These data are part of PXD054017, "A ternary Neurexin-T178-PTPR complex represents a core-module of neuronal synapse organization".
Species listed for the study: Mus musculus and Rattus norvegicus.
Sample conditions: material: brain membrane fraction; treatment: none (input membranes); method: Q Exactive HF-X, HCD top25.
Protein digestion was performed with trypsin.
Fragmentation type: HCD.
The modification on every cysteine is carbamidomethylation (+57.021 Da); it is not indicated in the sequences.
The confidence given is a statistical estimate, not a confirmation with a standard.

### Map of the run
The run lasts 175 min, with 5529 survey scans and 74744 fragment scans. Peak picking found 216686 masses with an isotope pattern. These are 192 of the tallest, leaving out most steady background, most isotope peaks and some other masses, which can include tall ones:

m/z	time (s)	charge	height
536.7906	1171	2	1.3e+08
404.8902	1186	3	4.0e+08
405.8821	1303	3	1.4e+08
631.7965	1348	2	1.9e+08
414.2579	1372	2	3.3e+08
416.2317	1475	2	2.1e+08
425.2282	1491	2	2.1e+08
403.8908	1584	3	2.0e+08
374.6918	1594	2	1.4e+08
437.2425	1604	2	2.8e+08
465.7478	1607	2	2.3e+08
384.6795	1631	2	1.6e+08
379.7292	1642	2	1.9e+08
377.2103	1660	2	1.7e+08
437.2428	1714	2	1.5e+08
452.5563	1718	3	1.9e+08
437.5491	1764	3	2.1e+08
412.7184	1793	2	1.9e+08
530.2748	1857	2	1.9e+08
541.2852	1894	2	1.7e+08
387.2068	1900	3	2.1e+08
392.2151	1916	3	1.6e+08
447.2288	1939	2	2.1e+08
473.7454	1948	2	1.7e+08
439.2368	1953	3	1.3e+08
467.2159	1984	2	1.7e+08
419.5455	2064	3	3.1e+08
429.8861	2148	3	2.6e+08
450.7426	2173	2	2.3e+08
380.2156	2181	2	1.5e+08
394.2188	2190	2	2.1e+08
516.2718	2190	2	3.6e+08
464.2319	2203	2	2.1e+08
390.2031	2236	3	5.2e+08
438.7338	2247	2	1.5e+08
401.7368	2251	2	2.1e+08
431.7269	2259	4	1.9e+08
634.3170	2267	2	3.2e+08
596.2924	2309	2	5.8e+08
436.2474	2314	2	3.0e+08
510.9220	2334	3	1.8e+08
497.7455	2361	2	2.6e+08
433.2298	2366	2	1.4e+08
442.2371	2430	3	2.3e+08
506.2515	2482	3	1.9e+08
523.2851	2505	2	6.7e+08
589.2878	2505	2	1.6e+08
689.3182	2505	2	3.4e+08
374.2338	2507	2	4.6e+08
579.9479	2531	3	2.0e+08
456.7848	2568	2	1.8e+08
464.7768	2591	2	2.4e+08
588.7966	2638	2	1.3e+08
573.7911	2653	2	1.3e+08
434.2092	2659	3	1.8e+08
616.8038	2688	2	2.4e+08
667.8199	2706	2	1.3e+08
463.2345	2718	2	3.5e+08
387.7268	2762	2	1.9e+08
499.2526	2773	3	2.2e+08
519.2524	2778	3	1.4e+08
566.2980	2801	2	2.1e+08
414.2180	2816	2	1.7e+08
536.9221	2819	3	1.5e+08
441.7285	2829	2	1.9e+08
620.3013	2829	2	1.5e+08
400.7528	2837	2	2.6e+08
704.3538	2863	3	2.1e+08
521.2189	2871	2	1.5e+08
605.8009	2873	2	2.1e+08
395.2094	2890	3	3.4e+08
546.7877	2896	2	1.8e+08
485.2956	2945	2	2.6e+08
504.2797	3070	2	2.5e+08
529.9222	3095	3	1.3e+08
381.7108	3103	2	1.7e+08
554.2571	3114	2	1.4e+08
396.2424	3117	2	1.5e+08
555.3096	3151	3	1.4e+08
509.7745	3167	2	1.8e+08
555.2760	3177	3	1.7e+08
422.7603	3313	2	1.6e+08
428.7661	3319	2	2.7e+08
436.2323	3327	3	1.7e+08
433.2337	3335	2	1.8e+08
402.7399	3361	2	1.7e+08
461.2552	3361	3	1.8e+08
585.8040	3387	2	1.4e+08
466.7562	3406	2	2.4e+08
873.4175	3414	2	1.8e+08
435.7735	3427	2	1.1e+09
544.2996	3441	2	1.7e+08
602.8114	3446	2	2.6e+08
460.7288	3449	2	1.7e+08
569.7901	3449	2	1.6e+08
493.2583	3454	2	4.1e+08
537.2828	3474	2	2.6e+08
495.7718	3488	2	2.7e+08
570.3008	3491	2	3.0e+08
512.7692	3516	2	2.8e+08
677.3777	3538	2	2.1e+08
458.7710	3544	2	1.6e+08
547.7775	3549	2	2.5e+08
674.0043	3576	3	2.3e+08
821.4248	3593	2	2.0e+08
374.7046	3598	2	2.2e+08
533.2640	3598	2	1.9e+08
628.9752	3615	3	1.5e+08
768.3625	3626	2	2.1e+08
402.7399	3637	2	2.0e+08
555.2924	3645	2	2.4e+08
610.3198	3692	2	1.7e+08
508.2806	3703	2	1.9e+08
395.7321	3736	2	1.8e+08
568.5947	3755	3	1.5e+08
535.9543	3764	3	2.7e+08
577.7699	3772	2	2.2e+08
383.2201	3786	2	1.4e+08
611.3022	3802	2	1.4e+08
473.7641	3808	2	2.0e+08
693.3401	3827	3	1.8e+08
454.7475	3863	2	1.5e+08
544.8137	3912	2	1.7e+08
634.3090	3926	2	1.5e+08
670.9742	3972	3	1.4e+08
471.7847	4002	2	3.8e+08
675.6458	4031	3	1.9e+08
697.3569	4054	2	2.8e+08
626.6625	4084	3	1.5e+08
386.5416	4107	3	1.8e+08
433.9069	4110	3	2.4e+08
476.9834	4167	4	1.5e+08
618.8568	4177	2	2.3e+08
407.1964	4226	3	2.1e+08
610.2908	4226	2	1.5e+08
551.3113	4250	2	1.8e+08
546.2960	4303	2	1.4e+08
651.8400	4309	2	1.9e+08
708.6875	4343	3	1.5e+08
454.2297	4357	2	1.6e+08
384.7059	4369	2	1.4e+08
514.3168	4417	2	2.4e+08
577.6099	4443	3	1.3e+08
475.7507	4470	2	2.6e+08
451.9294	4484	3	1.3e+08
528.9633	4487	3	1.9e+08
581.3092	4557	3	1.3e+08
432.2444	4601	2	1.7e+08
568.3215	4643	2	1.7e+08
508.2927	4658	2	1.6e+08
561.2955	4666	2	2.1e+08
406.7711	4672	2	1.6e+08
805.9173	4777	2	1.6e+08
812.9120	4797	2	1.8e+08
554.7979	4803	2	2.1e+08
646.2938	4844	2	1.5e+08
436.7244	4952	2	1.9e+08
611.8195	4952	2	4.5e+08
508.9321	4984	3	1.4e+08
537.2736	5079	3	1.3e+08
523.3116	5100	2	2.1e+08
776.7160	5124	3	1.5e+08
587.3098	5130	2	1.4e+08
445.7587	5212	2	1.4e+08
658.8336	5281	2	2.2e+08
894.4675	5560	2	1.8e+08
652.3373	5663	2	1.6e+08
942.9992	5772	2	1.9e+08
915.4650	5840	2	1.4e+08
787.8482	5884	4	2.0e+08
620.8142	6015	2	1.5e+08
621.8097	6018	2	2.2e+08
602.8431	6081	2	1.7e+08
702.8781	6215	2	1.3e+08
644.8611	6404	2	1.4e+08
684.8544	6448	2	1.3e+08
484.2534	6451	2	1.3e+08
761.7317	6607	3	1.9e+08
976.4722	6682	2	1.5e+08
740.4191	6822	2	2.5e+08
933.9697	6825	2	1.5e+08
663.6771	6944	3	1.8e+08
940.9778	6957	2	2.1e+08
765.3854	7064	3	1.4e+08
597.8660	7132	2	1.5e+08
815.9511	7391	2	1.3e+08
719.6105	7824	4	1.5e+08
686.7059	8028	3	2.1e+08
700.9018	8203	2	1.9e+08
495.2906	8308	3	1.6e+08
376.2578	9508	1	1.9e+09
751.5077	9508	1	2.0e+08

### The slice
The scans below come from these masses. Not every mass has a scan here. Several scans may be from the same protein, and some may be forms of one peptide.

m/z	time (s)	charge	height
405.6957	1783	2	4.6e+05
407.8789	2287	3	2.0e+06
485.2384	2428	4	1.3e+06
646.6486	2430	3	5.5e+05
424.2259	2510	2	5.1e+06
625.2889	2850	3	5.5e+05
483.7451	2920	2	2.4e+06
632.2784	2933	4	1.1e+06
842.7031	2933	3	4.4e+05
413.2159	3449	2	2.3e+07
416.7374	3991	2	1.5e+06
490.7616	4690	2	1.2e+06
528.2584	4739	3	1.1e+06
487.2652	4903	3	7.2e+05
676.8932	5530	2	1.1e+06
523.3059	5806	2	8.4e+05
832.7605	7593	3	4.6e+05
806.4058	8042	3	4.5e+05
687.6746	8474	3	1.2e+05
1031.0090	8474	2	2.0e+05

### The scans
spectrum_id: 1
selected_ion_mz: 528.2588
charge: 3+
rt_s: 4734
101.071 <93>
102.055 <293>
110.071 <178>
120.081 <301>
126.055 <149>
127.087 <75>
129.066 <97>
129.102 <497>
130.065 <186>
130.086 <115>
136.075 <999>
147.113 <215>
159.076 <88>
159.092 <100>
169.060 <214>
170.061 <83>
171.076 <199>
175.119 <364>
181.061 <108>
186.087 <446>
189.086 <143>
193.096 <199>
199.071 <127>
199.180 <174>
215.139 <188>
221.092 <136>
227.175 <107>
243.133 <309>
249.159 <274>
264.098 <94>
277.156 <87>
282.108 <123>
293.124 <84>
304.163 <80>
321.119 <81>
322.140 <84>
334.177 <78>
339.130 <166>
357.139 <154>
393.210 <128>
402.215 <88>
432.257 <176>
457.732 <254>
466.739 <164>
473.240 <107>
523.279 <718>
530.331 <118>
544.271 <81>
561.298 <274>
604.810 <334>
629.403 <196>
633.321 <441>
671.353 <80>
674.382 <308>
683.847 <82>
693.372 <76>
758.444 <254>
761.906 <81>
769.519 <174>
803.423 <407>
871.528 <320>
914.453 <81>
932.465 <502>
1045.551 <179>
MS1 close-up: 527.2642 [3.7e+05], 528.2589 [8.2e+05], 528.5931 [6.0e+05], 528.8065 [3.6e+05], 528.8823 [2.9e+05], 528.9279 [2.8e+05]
Match: ESTGYLEELEKER
Chance of being right: 0.99
Protein: Adenomatous polyposis coli protein (Apc, Q61315)
Assigned peaks: 102.055 -> a1, 136.075 -> Y immonium, 159.076 -> int. TG, 175.119 -> y1, 189.086 -> a2, 193.096 -> int. GY-CO, 199.071 -> b2-H2O, 215.139 -> int. LE-CO, 221.092 -> int. GY, 243.133 -> int. LE, 249.159 -> int. YL-CO, 277.156 -> int. YL, 304.163 -> y2, 322.140 -> int. TGY, 334.177 -> int. GYL, 357.139 -> b4-H2O, 393.210 -> y6-H2O++, 402.215 -> y6++, 432.257 -> y3, 457.732 -> y7-H2O++, 466.739 -> y7++, 523.279 -> y8++, 544.271 -> y4-NH3, 561.298 -> y4, 604.810 -> y9++, 633.321 -> y10++, 674.382 -> y5, 683.847 -> y11++, 803.423 -> y6, 914.453 -> y7-H2O, 932.465 -> y7, 1045.551 -> y8

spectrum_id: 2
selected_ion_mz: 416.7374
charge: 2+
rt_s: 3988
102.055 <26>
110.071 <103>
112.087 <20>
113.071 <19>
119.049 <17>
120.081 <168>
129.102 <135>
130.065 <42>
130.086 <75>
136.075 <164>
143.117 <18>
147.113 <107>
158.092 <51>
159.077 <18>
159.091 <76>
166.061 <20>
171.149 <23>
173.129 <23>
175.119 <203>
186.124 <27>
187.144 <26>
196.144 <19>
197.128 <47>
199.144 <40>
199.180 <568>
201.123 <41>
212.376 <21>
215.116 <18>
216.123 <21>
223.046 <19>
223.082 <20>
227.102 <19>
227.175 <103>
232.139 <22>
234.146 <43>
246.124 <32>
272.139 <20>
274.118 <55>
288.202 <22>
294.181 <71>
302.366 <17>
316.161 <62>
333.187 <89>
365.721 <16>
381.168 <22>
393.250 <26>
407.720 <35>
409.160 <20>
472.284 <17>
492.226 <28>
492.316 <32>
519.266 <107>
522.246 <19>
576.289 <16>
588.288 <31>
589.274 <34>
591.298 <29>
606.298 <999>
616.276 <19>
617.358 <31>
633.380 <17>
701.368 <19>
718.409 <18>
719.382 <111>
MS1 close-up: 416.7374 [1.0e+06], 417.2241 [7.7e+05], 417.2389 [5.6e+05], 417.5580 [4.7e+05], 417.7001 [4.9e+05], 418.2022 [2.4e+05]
Match: LISWTGR
Chance of being right: 0.99
Protein: Bridge-like lipid transfer protein family member 1 (Bltp1, A2AAE1)
Assigned peaks: 112.087 -> R-NH3 immonium, 158.092 -> y1-NH3, 159.077 -> int. TG, 159.091 -> W immonium, 173.129 -> int. IS-CO, 175.119 -> y1, 199.180 -> a2, 201.123 -> int. IS, 215.116 -> y2-NH3, 227.175 -> b2, 232.139 -> y2, 246.124 -> int. SW-CO, 274.118 -> int. SW, 316.161 -> y3-NH3, 333.187 -> y3, 519.266 -> y4, 588.288 -> y5-H2O, 589.274 -> y5-NH3, 606.298 -> y5, 701.368 -> y6-H2O, 719.382 -> y6

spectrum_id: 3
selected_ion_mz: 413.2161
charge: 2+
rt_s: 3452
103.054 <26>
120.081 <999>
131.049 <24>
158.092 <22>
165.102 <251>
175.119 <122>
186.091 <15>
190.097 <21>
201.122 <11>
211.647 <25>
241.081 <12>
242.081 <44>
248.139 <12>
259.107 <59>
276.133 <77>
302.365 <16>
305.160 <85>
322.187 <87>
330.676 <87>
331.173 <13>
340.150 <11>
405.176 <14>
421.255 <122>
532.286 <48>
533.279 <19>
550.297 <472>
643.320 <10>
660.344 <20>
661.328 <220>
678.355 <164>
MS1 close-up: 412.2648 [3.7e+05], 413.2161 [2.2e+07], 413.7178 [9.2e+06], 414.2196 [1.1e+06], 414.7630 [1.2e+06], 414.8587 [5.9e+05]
Match: no peptide assigned

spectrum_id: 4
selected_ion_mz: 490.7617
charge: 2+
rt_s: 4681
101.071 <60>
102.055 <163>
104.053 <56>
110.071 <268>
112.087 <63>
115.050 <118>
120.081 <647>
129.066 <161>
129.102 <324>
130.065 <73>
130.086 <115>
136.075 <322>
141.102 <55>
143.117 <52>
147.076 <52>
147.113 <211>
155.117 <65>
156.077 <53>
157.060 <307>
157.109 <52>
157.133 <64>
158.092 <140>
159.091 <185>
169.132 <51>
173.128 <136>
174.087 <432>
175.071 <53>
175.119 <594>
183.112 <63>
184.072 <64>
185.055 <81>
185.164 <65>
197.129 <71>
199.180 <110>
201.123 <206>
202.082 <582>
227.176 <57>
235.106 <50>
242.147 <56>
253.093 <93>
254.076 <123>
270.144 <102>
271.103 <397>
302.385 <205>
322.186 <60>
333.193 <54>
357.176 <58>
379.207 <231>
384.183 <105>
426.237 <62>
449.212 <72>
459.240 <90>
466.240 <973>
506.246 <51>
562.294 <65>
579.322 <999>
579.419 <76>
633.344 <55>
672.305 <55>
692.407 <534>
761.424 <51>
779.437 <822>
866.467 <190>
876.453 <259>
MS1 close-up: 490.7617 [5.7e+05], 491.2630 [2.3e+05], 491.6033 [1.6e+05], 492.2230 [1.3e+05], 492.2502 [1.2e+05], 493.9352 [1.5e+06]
Match: NSSLLSGFR
Chance of being right: 0.99
Protein: Bridge-like lipid transfer protein family member 1 (Bltp1, A2AAE1)
Assigned peaks: 112.087 -> R-NH3 immonium, 120.081 -> F immonium, 147.076 -> int. SS-CO, 157.060 -> int. SS-H2O, 157.109 -> y1-H2O, 158.092 -> y1-NH3, 173.128 -> int. SL-CO, 174.087 -> a2, 175.071 -> int. SS, 175.119 -> y1, 183.112 -> int. SL-H2O, 184.072 -> b2-H2O, 185.055 -> b2-NH3, 199.180 -> int. LL-CO, 201.123 -> int. SL, 202.082 -> b2, 227.176 -> int. LL, 271.103 -> b3-H2O, 322.186 -> y2, 379.207 -> y3, 384.183 -> b4-H2O, 449.212 -> y4-NH3, 466.240 -> y4, 562.294 -> y5-NH3, 579.322 -> y5, 692.407 -> y6, 761.424 -> y7-H2O, 779.437 -> y7, 866.467 -> y8

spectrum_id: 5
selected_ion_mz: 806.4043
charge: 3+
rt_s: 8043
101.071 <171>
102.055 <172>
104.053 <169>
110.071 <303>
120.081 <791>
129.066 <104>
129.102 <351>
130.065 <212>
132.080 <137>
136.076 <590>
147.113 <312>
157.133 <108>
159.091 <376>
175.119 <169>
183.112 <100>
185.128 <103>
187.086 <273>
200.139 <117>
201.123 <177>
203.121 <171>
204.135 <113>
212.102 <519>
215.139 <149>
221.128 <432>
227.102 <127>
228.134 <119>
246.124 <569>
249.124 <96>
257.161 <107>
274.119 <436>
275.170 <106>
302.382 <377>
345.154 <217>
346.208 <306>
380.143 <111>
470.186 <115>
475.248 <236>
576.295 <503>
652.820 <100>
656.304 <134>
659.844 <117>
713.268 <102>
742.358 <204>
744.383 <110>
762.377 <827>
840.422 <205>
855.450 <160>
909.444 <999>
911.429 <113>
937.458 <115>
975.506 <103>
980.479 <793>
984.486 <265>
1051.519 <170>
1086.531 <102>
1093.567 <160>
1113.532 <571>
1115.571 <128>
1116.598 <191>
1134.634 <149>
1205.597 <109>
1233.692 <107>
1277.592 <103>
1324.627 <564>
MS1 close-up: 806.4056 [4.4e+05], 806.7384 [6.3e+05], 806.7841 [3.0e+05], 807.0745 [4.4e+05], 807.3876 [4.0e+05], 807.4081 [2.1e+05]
Match: SWALFHLEEPNIAFWTEAQK
Chance of being right: 0.99
Protein: Bridge-like lipid transfer protein family member 1 (Bltp1, A2AAE1)
Assigned peaks: 101.071 -> Q immonium, 102.055 -> E immonium, 110.071 -> H immonium, 120.081 -> F immonium, 129.102 -> y1-H2O, 147.113 -> y1, 157.133 -> int. AL-CO, 159.091 -> W immonium, 185.128 -> int. AL, 200.139 -> int. NI-CO, 212.102 -> int. PN, 227.102 -> int. EP, 228.134 -> int. NI, 246.124 -> a2, 257.161 -> y2-H2O, 274.119 -> b2, 275.170 -> y2, 345.154 -> b3, 346.208 -> y3, 470.186 -> int. EEPN, 475.248 -> y4, 576.295 -> y5, 742.358 -> b6, 762.377 -> y6, 855.450 -> b7, 909.444 -> y7, 980.479 -> y8, 984.486 -> b8, 1093.567 -> y9, 1113.532 -> b9, 1324.627 -> b11

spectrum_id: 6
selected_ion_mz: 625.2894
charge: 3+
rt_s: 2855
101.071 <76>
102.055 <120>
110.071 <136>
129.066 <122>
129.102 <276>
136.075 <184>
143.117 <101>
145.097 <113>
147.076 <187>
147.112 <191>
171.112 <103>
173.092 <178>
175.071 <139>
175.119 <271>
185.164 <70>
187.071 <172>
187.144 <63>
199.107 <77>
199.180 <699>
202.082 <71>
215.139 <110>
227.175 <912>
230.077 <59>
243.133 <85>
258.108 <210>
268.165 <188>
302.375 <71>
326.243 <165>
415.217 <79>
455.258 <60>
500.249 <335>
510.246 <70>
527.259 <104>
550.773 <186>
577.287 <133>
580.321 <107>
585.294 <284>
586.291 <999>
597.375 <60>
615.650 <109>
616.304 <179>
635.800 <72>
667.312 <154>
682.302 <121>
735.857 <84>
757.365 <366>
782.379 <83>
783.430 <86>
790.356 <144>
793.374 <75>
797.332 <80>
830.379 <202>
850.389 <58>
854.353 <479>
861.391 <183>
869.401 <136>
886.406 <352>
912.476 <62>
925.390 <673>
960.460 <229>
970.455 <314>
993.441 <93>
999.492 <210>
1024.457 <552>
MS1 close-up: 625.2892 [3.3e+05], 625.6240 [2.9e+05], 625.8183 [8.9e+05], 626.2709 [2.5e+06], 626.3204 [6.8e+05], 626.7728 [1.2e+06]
Match: SSNDSLNSVTSSDGYGKR
Chance of being right: 0.99
Protein: Adenomatous polyposis coli protein (Apc, Q61315)
Assigned peaks: 136.075 -> Y immonium, 147.076 -> a2, 175.071 -> b2, 175.119 -> y1, 580.321 -> y5, 635.800 -> y12++, 735.857 -> y14++, 782.379 -> y7, 793.374 -> y15++, 850.389 -> b17++, 869.401 -> y8, 886.406 -> b9-H2O, 970.455 -> y9
Looks chimeric with: ILVAGDSM(+15.99)DSVK, charge 2, m/z 625.82; its peaks: 147.112 -> y1, 227.175 -> b2, 326.243 -> b3, 682.302 -> y6, 797.332 -> y7, 854.353 -> y8, 925.390 -> y9, 1024.457 -> y10

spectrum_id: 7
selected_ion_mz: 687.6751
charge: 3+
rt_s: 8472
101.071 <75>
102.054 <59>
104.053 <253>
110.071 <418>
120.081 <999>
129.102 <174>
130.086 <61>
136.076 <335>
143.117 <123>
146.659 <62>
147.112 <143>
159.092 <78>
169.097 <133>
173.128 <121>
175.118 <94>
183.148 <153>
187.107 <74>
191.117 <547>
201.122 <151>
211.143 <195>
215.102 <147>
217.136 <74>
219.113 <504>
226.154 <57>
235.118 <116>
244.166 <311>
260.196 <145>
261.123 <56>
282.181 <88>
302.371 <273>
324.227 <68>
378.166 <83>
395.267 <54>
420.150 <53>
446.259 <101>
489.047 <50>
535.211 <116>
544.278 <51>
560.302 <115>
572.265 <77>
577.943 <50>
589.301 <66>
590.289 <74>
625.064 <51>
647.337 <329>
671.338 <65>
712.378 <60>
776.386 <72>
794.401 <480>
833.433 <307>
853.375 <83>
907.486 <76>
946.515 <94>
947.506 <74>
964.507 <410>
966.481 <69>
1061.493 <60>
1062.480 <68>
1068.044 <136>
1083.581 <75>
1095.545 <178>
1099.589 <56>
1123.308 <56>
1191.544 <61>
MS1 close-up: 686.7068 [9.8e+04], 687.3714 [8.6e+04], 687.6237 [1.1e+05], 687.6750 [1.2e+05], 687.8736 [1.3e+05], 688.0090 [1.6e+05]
Match: VDYMGSSILMGIFSNADLK
Chance of being right: 0.99
Protein: Bridge-like lipid transfer protein family member 1 (Bltp1, A2AAE1)
Assigned peaks: 104.053 -> M immonium, 120.081 -> F immonium, 129.102 -> y1-H2O, 130.086 -> y1-NH3, 136.076 -> Y immonium, 147.112 -> y1, 173.128 -> int. SI-CO, 187.107 -> a2, 201.122 -> int. SI, 215.102 -> b2, 260.196 -> y2, 378.166 -> b3, 446.259 -> y4, 560.302 -> y5, 647.337 -> y6, 776.386 -> y7-H2O, 794.401 -> y7, 853.375 -> b8, 907.486 -> y8, 964.507 -> y9, 1095.545 -> y10

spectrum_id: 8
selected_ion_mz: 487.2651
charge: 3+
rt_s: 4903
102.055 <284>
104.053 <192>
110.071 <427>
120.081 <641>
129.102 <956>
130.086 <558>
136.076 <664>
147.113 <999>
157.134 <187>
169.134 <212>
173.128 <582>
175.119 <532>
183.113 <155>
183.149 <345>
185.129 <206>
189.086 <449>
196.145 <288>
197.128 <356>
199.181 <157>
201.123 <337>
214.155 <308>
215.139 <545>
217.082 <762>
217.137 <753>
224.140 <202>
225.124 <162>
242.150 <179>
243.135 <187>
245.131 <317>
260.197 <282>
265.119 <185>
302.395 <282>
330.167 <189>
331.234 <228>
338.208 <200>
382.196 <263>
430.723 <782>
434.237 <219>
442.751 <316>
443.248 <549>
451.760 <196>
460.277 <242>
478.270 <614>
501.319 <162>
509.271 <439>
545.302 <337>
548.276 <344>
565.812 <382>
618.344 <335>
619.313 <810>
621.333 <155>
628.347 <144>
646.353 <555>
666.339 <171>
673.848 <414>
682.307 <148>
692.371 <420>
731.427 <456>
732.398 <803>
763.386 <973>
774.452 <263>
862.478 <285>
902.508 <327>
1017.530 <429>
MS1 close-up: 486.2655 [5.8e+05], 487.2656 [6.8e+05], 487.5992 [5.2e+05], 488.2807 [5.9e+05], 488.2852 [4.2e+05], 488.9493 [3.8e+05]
Match: EISAGCGVLLIEAK
Chance of being right: 0.90
Protein: EH domain binding protein 1-like 1 (Ehbp1l1, E9QP49)
Assigned peaks: 102.055 -> a1, 129.102 -> y1-H2O, 130.086 -> y1-NH3, 147.113 -> y1, 201.123 -> y2-NH3, 215.139 -> a2, 225.124 -> b2-H2O, 243.135 -> b2, 330.167 -> b3, 443.248 -> y4-NH3, 460.277 -> y4, 565.812 -> y11++

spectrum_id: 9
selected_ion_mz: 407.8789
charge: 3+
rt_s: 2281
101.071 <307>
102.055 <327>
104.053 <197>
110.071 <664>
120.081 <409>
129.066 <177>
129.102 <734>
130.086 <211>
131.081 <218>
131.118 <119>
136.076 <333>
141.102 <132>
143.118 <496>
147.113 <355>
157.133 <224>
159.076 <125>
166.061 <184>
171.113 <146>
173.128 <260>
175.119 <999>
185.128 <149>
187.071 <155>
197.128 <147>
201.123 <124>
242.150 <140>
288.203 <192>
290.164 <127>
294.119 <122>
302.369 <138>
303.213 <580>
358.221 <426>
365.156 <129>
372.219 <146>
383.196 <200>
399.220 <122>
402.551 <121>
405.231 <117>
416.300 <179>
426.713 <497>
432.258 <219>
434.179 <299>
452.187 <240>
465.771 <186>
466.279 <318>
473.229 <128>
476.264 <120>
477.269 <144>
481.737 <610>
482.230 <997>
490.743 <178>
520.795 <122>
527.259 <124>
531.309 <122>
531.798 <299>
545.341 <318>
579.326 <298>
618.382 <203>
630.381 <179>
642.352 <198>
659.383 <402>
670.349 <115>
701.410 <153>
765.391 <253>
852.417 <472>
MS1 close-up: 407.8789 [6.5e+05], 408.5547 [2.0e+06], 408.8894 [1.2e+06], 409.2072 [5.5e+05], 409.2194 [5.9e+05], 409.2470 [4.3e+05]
Match: AGIQSGEFEKR
Chance of being right: 0.99
Protein: Adenomatous polyposis coli protein (Apc, Q61315)
Assigned peaks: 101.071 -> a2, 102.055 -> E immonium, 120.081 -> F immonium, 129.066 -> b2, 175.119 -> y1, 242.150 -> b3, 290.164 -> y4++, 303.213 -> y2, 383.196 -> y6++, 426.713 -> y7++, 432.258 -> y3, 481.737 -> y8-H2O++, 482.230 -> y8-NH3++, 490.743 -> y8++, 579.326 -> y4, 765.391 -> y6, 852.417 -> y7

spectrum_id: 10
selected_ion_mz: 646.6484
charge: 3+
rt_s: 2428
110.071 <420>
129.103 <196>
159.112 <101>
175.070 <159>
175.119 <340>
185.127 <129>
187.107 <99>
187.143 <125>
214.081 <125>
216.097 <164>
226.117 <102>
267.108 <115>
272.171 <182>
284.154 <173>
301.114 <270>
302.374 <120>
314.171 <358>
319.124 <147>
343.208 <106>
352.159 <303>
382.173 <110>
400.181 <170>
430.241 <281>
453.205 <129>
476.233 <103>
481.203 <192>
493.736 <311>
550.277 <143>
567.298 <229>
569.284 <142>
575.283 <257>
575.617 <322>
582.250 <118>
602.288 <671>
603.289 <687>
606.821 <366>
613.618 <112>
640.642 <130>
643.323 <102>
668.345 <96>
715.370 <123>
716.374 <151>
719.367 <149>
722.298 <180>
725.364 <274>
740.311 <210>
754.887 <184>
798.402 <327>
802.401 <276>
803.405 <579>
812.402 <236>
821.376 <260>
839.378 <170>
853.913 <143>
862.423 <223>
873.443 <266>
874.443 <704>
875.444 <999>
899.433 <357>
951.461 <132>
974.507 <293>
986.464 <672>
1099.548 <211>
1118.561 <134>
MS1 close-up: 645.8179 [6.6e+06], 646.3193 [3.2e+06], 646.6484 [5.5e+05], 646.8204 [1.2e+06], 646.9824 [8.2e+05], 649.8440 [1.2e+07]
Match: VDHETASVLSSSGTHSAPR
Chance of being right: 0.99
Protein: Adenomatous polyposis coli protein (Apc, Q61315)
Assigned peaks: 110.071 -> H immonium, 175.119 -> y1, 187.107 -> a2, 267.108 -> int. HE, 272.171 -> y2, 284.154 -> y5++, 343.208 -> y3, 352.159 -> b3, 430.241 -> y4, 453.205 -> a4, 481.203 -> b4, 493.736 -> y10++, 550.277 -> y11++, 567.298 -> y5, 575.283 -> y17+++, 575.617 -> y17+++ iso1, 582.250 -> b5, 613.618 -> y18+++, 640.642 -> parent-H2O+++, 643.323 -> y13++, 668.345 -> y6, 725.364 -> y7, 812.402 -> y8, 821.376 -> b8-H2O, 853.913 -> y17-NH3++, 862.423 -> y17++, 899.433 -> y9, 986.464 -> y10, 1099.548 -> y11
Looks chimeric with: SSGSVASLPQSDR, charge 2, m/z 645.82; its peaks: 175.070 -> b2, 319.124 -> b4, 602.288 -> y5, 715.370 -> y6, 802.401 -> y7, 873.443 -> y8

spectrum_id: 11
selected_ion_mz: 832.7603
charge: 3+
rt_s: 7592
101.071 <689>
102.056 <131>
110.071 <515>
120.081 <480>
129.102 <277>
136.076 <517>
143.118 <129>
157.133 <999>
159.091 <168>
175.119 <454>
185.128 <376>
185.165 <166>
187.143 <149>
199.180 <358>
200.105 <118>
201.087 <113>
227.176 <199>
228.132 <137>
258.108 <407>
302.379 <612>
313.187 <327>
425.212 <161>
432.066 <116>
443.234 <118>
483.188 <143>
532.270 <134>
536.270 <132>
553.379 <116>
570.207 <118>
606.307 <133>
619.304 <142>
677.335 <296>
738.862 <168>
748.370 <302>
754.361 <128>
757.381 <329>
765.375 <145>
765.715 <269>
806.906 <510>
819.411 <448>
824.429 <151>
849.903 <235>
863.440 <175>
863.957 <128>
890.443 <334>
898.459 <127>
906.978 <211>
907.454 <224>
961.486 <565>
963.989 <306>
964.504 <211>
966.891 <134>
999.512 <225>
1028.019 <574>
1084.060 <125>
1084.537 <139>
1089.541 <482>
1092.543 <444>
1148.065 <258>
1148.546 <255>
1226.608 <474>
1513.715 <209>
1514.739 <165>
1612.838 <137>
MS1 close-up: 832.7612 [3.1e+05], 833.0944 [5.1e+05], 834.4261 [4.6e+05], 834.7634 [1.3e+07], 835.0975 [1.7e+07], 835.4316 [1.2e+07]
Match: AIQEGANSIVSSLHQAAAAAACLSR
Chance of being right: 0.99
Protein: Adenomatous polyposis coli protein (Apc, Q61315)
Assigned peaks: 101.071 -> Q immonium, 102.056 -> E immonium, 110.071 -> H immonium, 157.133 -> a2, 175.119 -> y1, 185.128 -> b2, 200.105 -> int. QA, 258.108 -> int. QE, 313.187 -> b3, 425.212 -> b4-NH3, 536.270 -> y11-H2O++, 606.307 -> y5, 677.335 -> y6, 748.370 -> y7, 757.381 -> y15++, 806.906 -> y16++, 819.411 -> y8, 863.440 -> y17++, 890.443 -> y9, 898.459 -> y18-NH3++, 906.978 -> y18++, 961.486 -> y10, 963.989 -> y19++, 964.504 -> y19++ iso1, 999.512 -> y20++, 1028.019 -> y21++, 1089.541 -> y11, 1092.543 -> y22++, 1148.065 -> y23-NH3++, 1226.608 -> y12, 1612.838 -> y16

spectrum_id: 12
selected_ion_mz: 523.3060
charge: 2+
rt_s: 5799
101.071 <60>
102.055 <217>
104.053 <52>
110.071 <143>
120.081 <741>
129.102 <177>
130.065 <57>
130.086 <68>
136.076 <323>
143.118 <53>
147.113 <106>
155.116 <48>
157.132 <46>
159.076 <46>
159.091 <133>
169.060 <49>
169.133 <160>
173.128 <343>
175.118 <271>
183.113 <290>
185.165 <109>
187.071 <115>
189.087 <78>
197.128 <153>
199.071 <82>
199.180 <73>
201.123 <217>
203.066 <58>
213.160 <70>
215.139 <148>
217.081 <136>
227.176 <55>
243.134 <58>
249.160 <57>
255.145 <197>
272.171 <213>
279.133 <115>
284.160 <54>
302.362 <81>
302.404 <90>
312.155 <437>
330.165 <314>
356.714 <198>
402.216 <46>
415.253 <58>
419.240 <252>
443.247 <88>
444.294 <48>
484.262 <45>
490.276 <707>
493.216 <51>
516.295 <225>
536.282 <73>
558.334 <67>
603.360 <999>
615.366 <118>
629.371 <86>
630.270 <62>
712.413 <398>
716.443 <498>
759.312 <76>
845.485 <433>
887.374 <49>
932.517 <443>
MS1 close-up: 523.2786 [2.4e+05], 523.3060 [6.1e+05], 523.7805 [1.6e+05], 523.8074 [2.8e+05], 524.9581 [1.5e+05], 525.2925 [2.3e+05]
Match: LSEILAFPR
Chance of being right: 0.99
Protein: Bridge-like lipid transfer protein family member 1 (Bltp1, A2AAE1)
Assigned peaks: 102.055 -> E immonium, 120.081 -> F immonium, 173.128 -> a2, 175.118 -> y1, 183.113 -> b2-H2O, 189.087 -> int. SE-CO, 199.071 -> int. SE-H2O, 199.180 -> int. IL-CO, 201.123 -> b2, 215.139 -> int. EI-CO, 217.081 -> int. SE, 227.176 -> int. IL, 243.134 -> int. EI, 255.145 -> y2-NH3, 272.171 -> y2, 312.155 -> b3-H2O, 330.165 -> b3, 402.216 -> y3-NH3, 415.253 -> a4, 419.240 -> y3, 443.247 -> b4, 490.276 -> y4, 603.360 -> y5, 716.443 -> y6, 845.485 -> y7, 932.517 -> y8

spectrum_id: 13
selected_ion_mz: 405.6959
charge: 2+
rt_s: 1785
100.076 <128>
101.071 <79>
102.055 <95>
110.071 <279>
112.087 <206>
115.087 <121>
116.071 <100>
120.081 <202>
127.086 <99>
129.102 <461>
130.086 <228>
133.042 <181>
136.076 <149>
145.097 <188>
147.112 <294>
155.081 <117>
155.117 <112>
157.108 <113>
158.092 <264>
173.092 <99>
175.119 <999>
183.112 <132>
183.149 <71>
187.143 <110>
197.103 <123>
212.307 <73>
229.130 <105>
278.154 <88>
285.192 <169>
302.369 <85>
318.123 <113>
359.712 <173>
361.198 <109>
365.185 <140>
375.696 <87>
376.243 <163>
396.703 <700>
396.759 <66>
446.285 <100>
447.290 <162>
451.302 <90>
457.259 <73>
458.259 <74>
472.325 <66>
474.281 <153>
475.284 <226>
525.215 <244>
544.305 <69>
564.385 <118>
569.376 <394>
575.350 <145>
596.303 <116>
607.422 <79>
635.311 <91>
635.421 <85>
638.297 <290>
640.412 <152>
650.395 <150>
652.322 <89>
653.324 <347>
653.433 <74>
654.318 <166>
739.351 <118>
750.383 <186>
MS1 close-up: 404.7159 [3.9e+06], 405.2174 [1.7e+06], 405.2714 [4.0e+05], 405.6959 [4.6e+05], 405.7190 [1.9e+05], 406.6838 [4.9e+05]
Match: ATLCSMK
Chance of being right: 0.99
Protein: Adenomatous polyposis coli protein (Apc, Q61315)
Assigned peaks: 129.102 -> y1-H2O, 130.086 -> y1-NH3, 133.042 -> C(cam) immonium, 145.097 -> a2, 147.112 -> y1, 155.081 -> b2-H2O, 173.092 -> b2, 278.154 -> y2, 365.185 -> y3, 525.215 -> y4, 638.297 -> y5, 739.351 -> y6

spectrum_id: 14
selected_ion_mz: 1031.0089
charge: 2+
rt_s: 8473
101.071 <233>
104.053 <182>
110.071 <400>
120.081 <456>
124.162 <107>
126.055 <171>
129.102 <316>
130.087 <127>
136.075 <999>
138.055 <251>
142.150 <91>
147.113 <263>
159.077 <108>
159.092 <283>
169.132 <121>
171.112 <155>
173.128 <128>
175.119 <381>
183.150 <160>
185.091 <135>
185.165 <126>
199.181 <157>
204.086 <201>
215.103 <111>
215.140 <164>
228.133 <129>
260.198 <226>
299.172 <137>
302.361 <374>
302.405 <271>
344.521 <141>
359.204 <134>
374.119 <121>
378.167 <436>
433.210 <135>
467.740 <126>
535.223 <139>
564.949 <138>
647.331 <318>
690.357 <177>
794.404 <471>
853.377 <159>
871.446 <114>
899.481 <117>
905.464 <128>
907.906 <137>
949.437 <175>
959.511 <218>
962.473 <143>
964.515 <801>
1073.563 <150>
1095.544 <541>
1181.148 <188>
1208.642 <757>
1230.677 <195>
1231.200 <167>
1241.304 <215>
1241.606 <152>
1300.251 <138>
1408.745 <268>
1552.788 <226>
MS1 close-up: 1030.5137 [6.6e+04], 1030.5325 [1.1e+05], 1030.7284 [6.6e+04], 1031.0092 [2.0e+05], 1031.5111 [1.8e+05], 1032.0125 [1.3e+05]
Same neutral mass as scan 7, at another charge and at about the same time. Shared peaks include that scan's b3, b8, y1, y2, y6, y7, y9 and y10.
Match: VDYMGSSILMGIFSNADLK
Chance of being right: 0.99
Protein: Bridge-like lipid transfer protein family member 1 (Bltp1, A2AAE1)
Assigned peaks: 104.053 -> M immonium, 120.081 -> F immonium, 129.102 -> y1-H2O, 130.087 -> y1-NH3, 136.075 -> Y immonium, 147.113 -> y1, 171.112 -> int. GI, 215.103 -> b2, 260.198 -> y2, 378.167 -> b3, 647.331 -> y6, 794.404 -> y7, 853.377 -> b8, 964.515 -> y9, 1095.544 -> y10, 1208.642 -> y11, 1408.745 -> y13, 1552.788 -> y15

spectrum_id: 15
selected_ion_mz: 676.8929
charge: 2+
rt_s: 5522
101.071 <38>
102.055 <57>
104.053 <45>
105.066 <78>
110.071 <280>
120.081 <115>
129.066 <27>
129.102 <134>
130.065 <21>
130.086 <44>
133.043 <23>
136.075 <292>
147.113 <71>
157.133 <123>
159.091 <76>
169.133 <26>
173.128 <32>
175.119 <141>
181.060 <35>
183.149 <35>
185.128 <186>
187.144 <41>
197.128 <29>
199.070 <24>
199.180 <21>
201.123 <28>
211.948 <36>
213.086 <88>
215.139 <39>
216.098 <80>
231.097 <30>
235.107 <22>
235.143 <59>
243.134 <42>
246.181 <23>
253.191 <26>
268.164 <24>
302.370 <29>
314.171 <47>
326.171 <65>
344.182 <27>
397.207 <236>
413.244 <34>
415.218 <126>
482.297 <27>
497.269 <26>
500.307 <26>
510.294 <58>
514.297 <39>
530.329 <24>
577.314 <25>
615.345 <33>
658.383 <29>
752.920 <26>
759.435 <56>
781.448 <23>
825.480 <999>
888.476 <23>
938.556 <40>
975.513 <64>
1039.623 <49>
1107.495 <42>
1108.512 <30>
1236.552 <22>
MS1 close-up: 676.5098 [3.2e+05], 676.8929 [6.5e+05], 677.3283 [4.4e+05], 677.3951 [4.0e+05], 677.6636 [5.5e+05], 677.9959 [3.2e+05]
Match: ALETIPITPIER
Chance of being right: 0.99
Protein: Bridge-like lipid transfer protein family member 1 (Bltp1, A2AAE1)
Assigned peaks: 102.055 -> E immonium, 157.133 -> a2, 175.119 -> y1, 185.128 -> b2, 187.144 -> int. TI-CO, 197.128 -> int. TI-H2O, 213.086 -> int. ET-H2O, 215.139 -> int. TI, 231.097 -> int. ET, 243.134 -> int. LE, 314.171 -> b3, 326.171 -> int. LET-H2O, 344.182 -> int. LET, 397.207 -> b4-H2O, 413.244 -> y7++, 415.218 -> b4, 497.269 -> y4-NH3, 510.294 -> b5-H2O, 514.297 -> y4, 615.345 -> y5, 825.480 -> y7, 938.556 -> y8

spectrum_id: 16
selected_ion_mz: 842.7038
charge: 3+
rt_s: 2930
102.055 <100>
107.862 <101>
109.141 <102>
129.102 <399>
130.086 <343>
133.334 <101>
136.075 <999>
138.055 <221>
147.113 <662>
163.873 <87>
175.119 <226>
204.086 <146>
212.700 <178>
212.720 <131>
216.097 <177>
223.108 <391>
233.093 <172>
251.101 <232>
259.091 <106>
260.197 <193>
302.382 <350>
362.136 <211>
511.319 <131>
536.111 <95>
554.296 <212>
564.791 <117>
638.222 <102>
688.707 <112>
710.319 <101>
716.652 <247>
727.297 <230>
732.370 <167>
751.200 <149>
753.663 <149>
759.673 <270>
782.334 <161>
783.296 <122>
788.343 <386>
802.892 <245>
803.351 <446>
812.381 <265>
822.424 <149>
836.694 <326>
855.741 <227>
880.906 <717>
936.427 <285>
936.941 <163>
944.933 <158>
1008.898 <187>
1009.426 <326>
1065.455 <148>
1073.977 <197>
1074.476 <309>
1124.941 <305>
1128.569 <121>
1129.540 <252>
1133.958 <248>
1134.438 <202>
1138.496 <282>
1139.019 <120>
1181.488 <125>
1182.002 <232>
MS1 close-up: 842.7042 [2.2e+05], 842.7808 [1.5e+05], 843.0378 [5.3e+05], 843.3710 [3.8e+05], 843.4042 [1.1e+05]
Match: YSEEEQHEEEEERPTNYSIK
Chance of being right: 0.99
Protein: Adenomatous polyposis coli protein (Apc, Q61315)
Assigned peaks: 102.055 -> E immonium, 129.102 -> y1-H2O, 130.086 -> y1-NH3, 136.075 -> Y immonium, 147.113 -> y1, 216.097 -> int. TN, 223.108 -> a2, 233.093 -> b2-H2O, 251.101 -> b2, 259.091 -> int. EE, 260.197 -> y2, 362.136 -> b3-H2O, 554.296 -> y9++, 638.222 -> b5, 788.343 -> y19+++, 803.351 -> y13-H2O++, 812.381 -> y13++, 822.424 -> y7, 836.694 -> parent-H2O+++, 880.906 -> y14++, 936.427 -> y15-NH3++, 936.941 -> y15-NH3++ iso1, 944.933 -> y15++, 1008.898 -> b16++, 1009.426 -> y16++, 1065.455 -> y17-NH3++, 1073.977 -> y17++, 1074.476 -> y17++ iso1, 1124.941 -> b18-H2O++, 1133.958 -> b18++, 1138.496 -> y18++, 1181.488 -> b19-H2O++, 1182.002 -> y19++

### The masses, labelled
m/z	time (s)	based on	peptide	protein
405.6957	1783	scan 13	ATLCSMK	Apc
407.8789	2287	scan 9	AGIQSGEFEKR	Apc
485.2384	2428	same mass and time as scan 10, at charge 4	VDHETASVLSSSGTHSAPR	Apc
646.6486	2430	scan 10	VDHETASVLSSSGTHSAPR	Apc
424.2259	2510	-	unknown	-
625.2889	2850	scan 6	SSNDSLNSVTSSDGYGKR	Apc
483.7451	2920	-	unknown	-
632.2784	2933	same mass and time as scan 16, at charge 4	YSEEEQHEEEEERPTNYSIK	Apc
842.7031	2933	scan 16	YSEEEQHEEEEERPTNYSIK	Apc
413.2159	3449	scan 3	unknown	-
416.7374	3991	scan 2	LISWTGR	Bltp1
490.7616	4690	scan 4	NSSLLSGFR	Bltp1
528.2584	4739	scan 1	ESTGYLEELEKER	Apc
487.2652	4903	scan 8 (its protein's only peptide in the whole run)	EISAGCGVLLIEAK	Ehbp1l1 (rests on one peptide)
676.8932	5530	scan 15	ALETIPITPIER	Bltp1
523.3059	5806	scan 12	LSEILAFPR	Bltp1
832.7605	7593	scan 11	AIQEGANSIVSSLHQAAAAAACLSR	Apc
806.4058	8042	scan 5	SWALFHLEEPNIAFWTEAQK	Bltp1
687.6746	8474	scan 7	VDYMGSSILMGIFSNADLK	Bltp1
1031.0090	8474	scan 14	VDYMGSSILMGIFSNADLK	Bltp1

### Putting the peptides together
- Scans 1, 6, 9, 10, 11, 13 and 16: 7 peptides of Adenomatous polyposis coli protein (Apc, Q61315). These scans cover residues 127-139, 282-300, 515-521, 957-974, 1145-1164, 1675-1685 and 2102-2126 of its 2845 residues.
- Scans 2, 4, 5, 7, 12, 14 and 15: 6 peptides of Bridge-like lipid transfer protein family member 1 (Bltp1, A2AAE1). These scans cover residues 3989-4000, 4261-4269, 4505-4523, 4677-4696, 4789-4797 and 4935-4941 of its 5005 residues.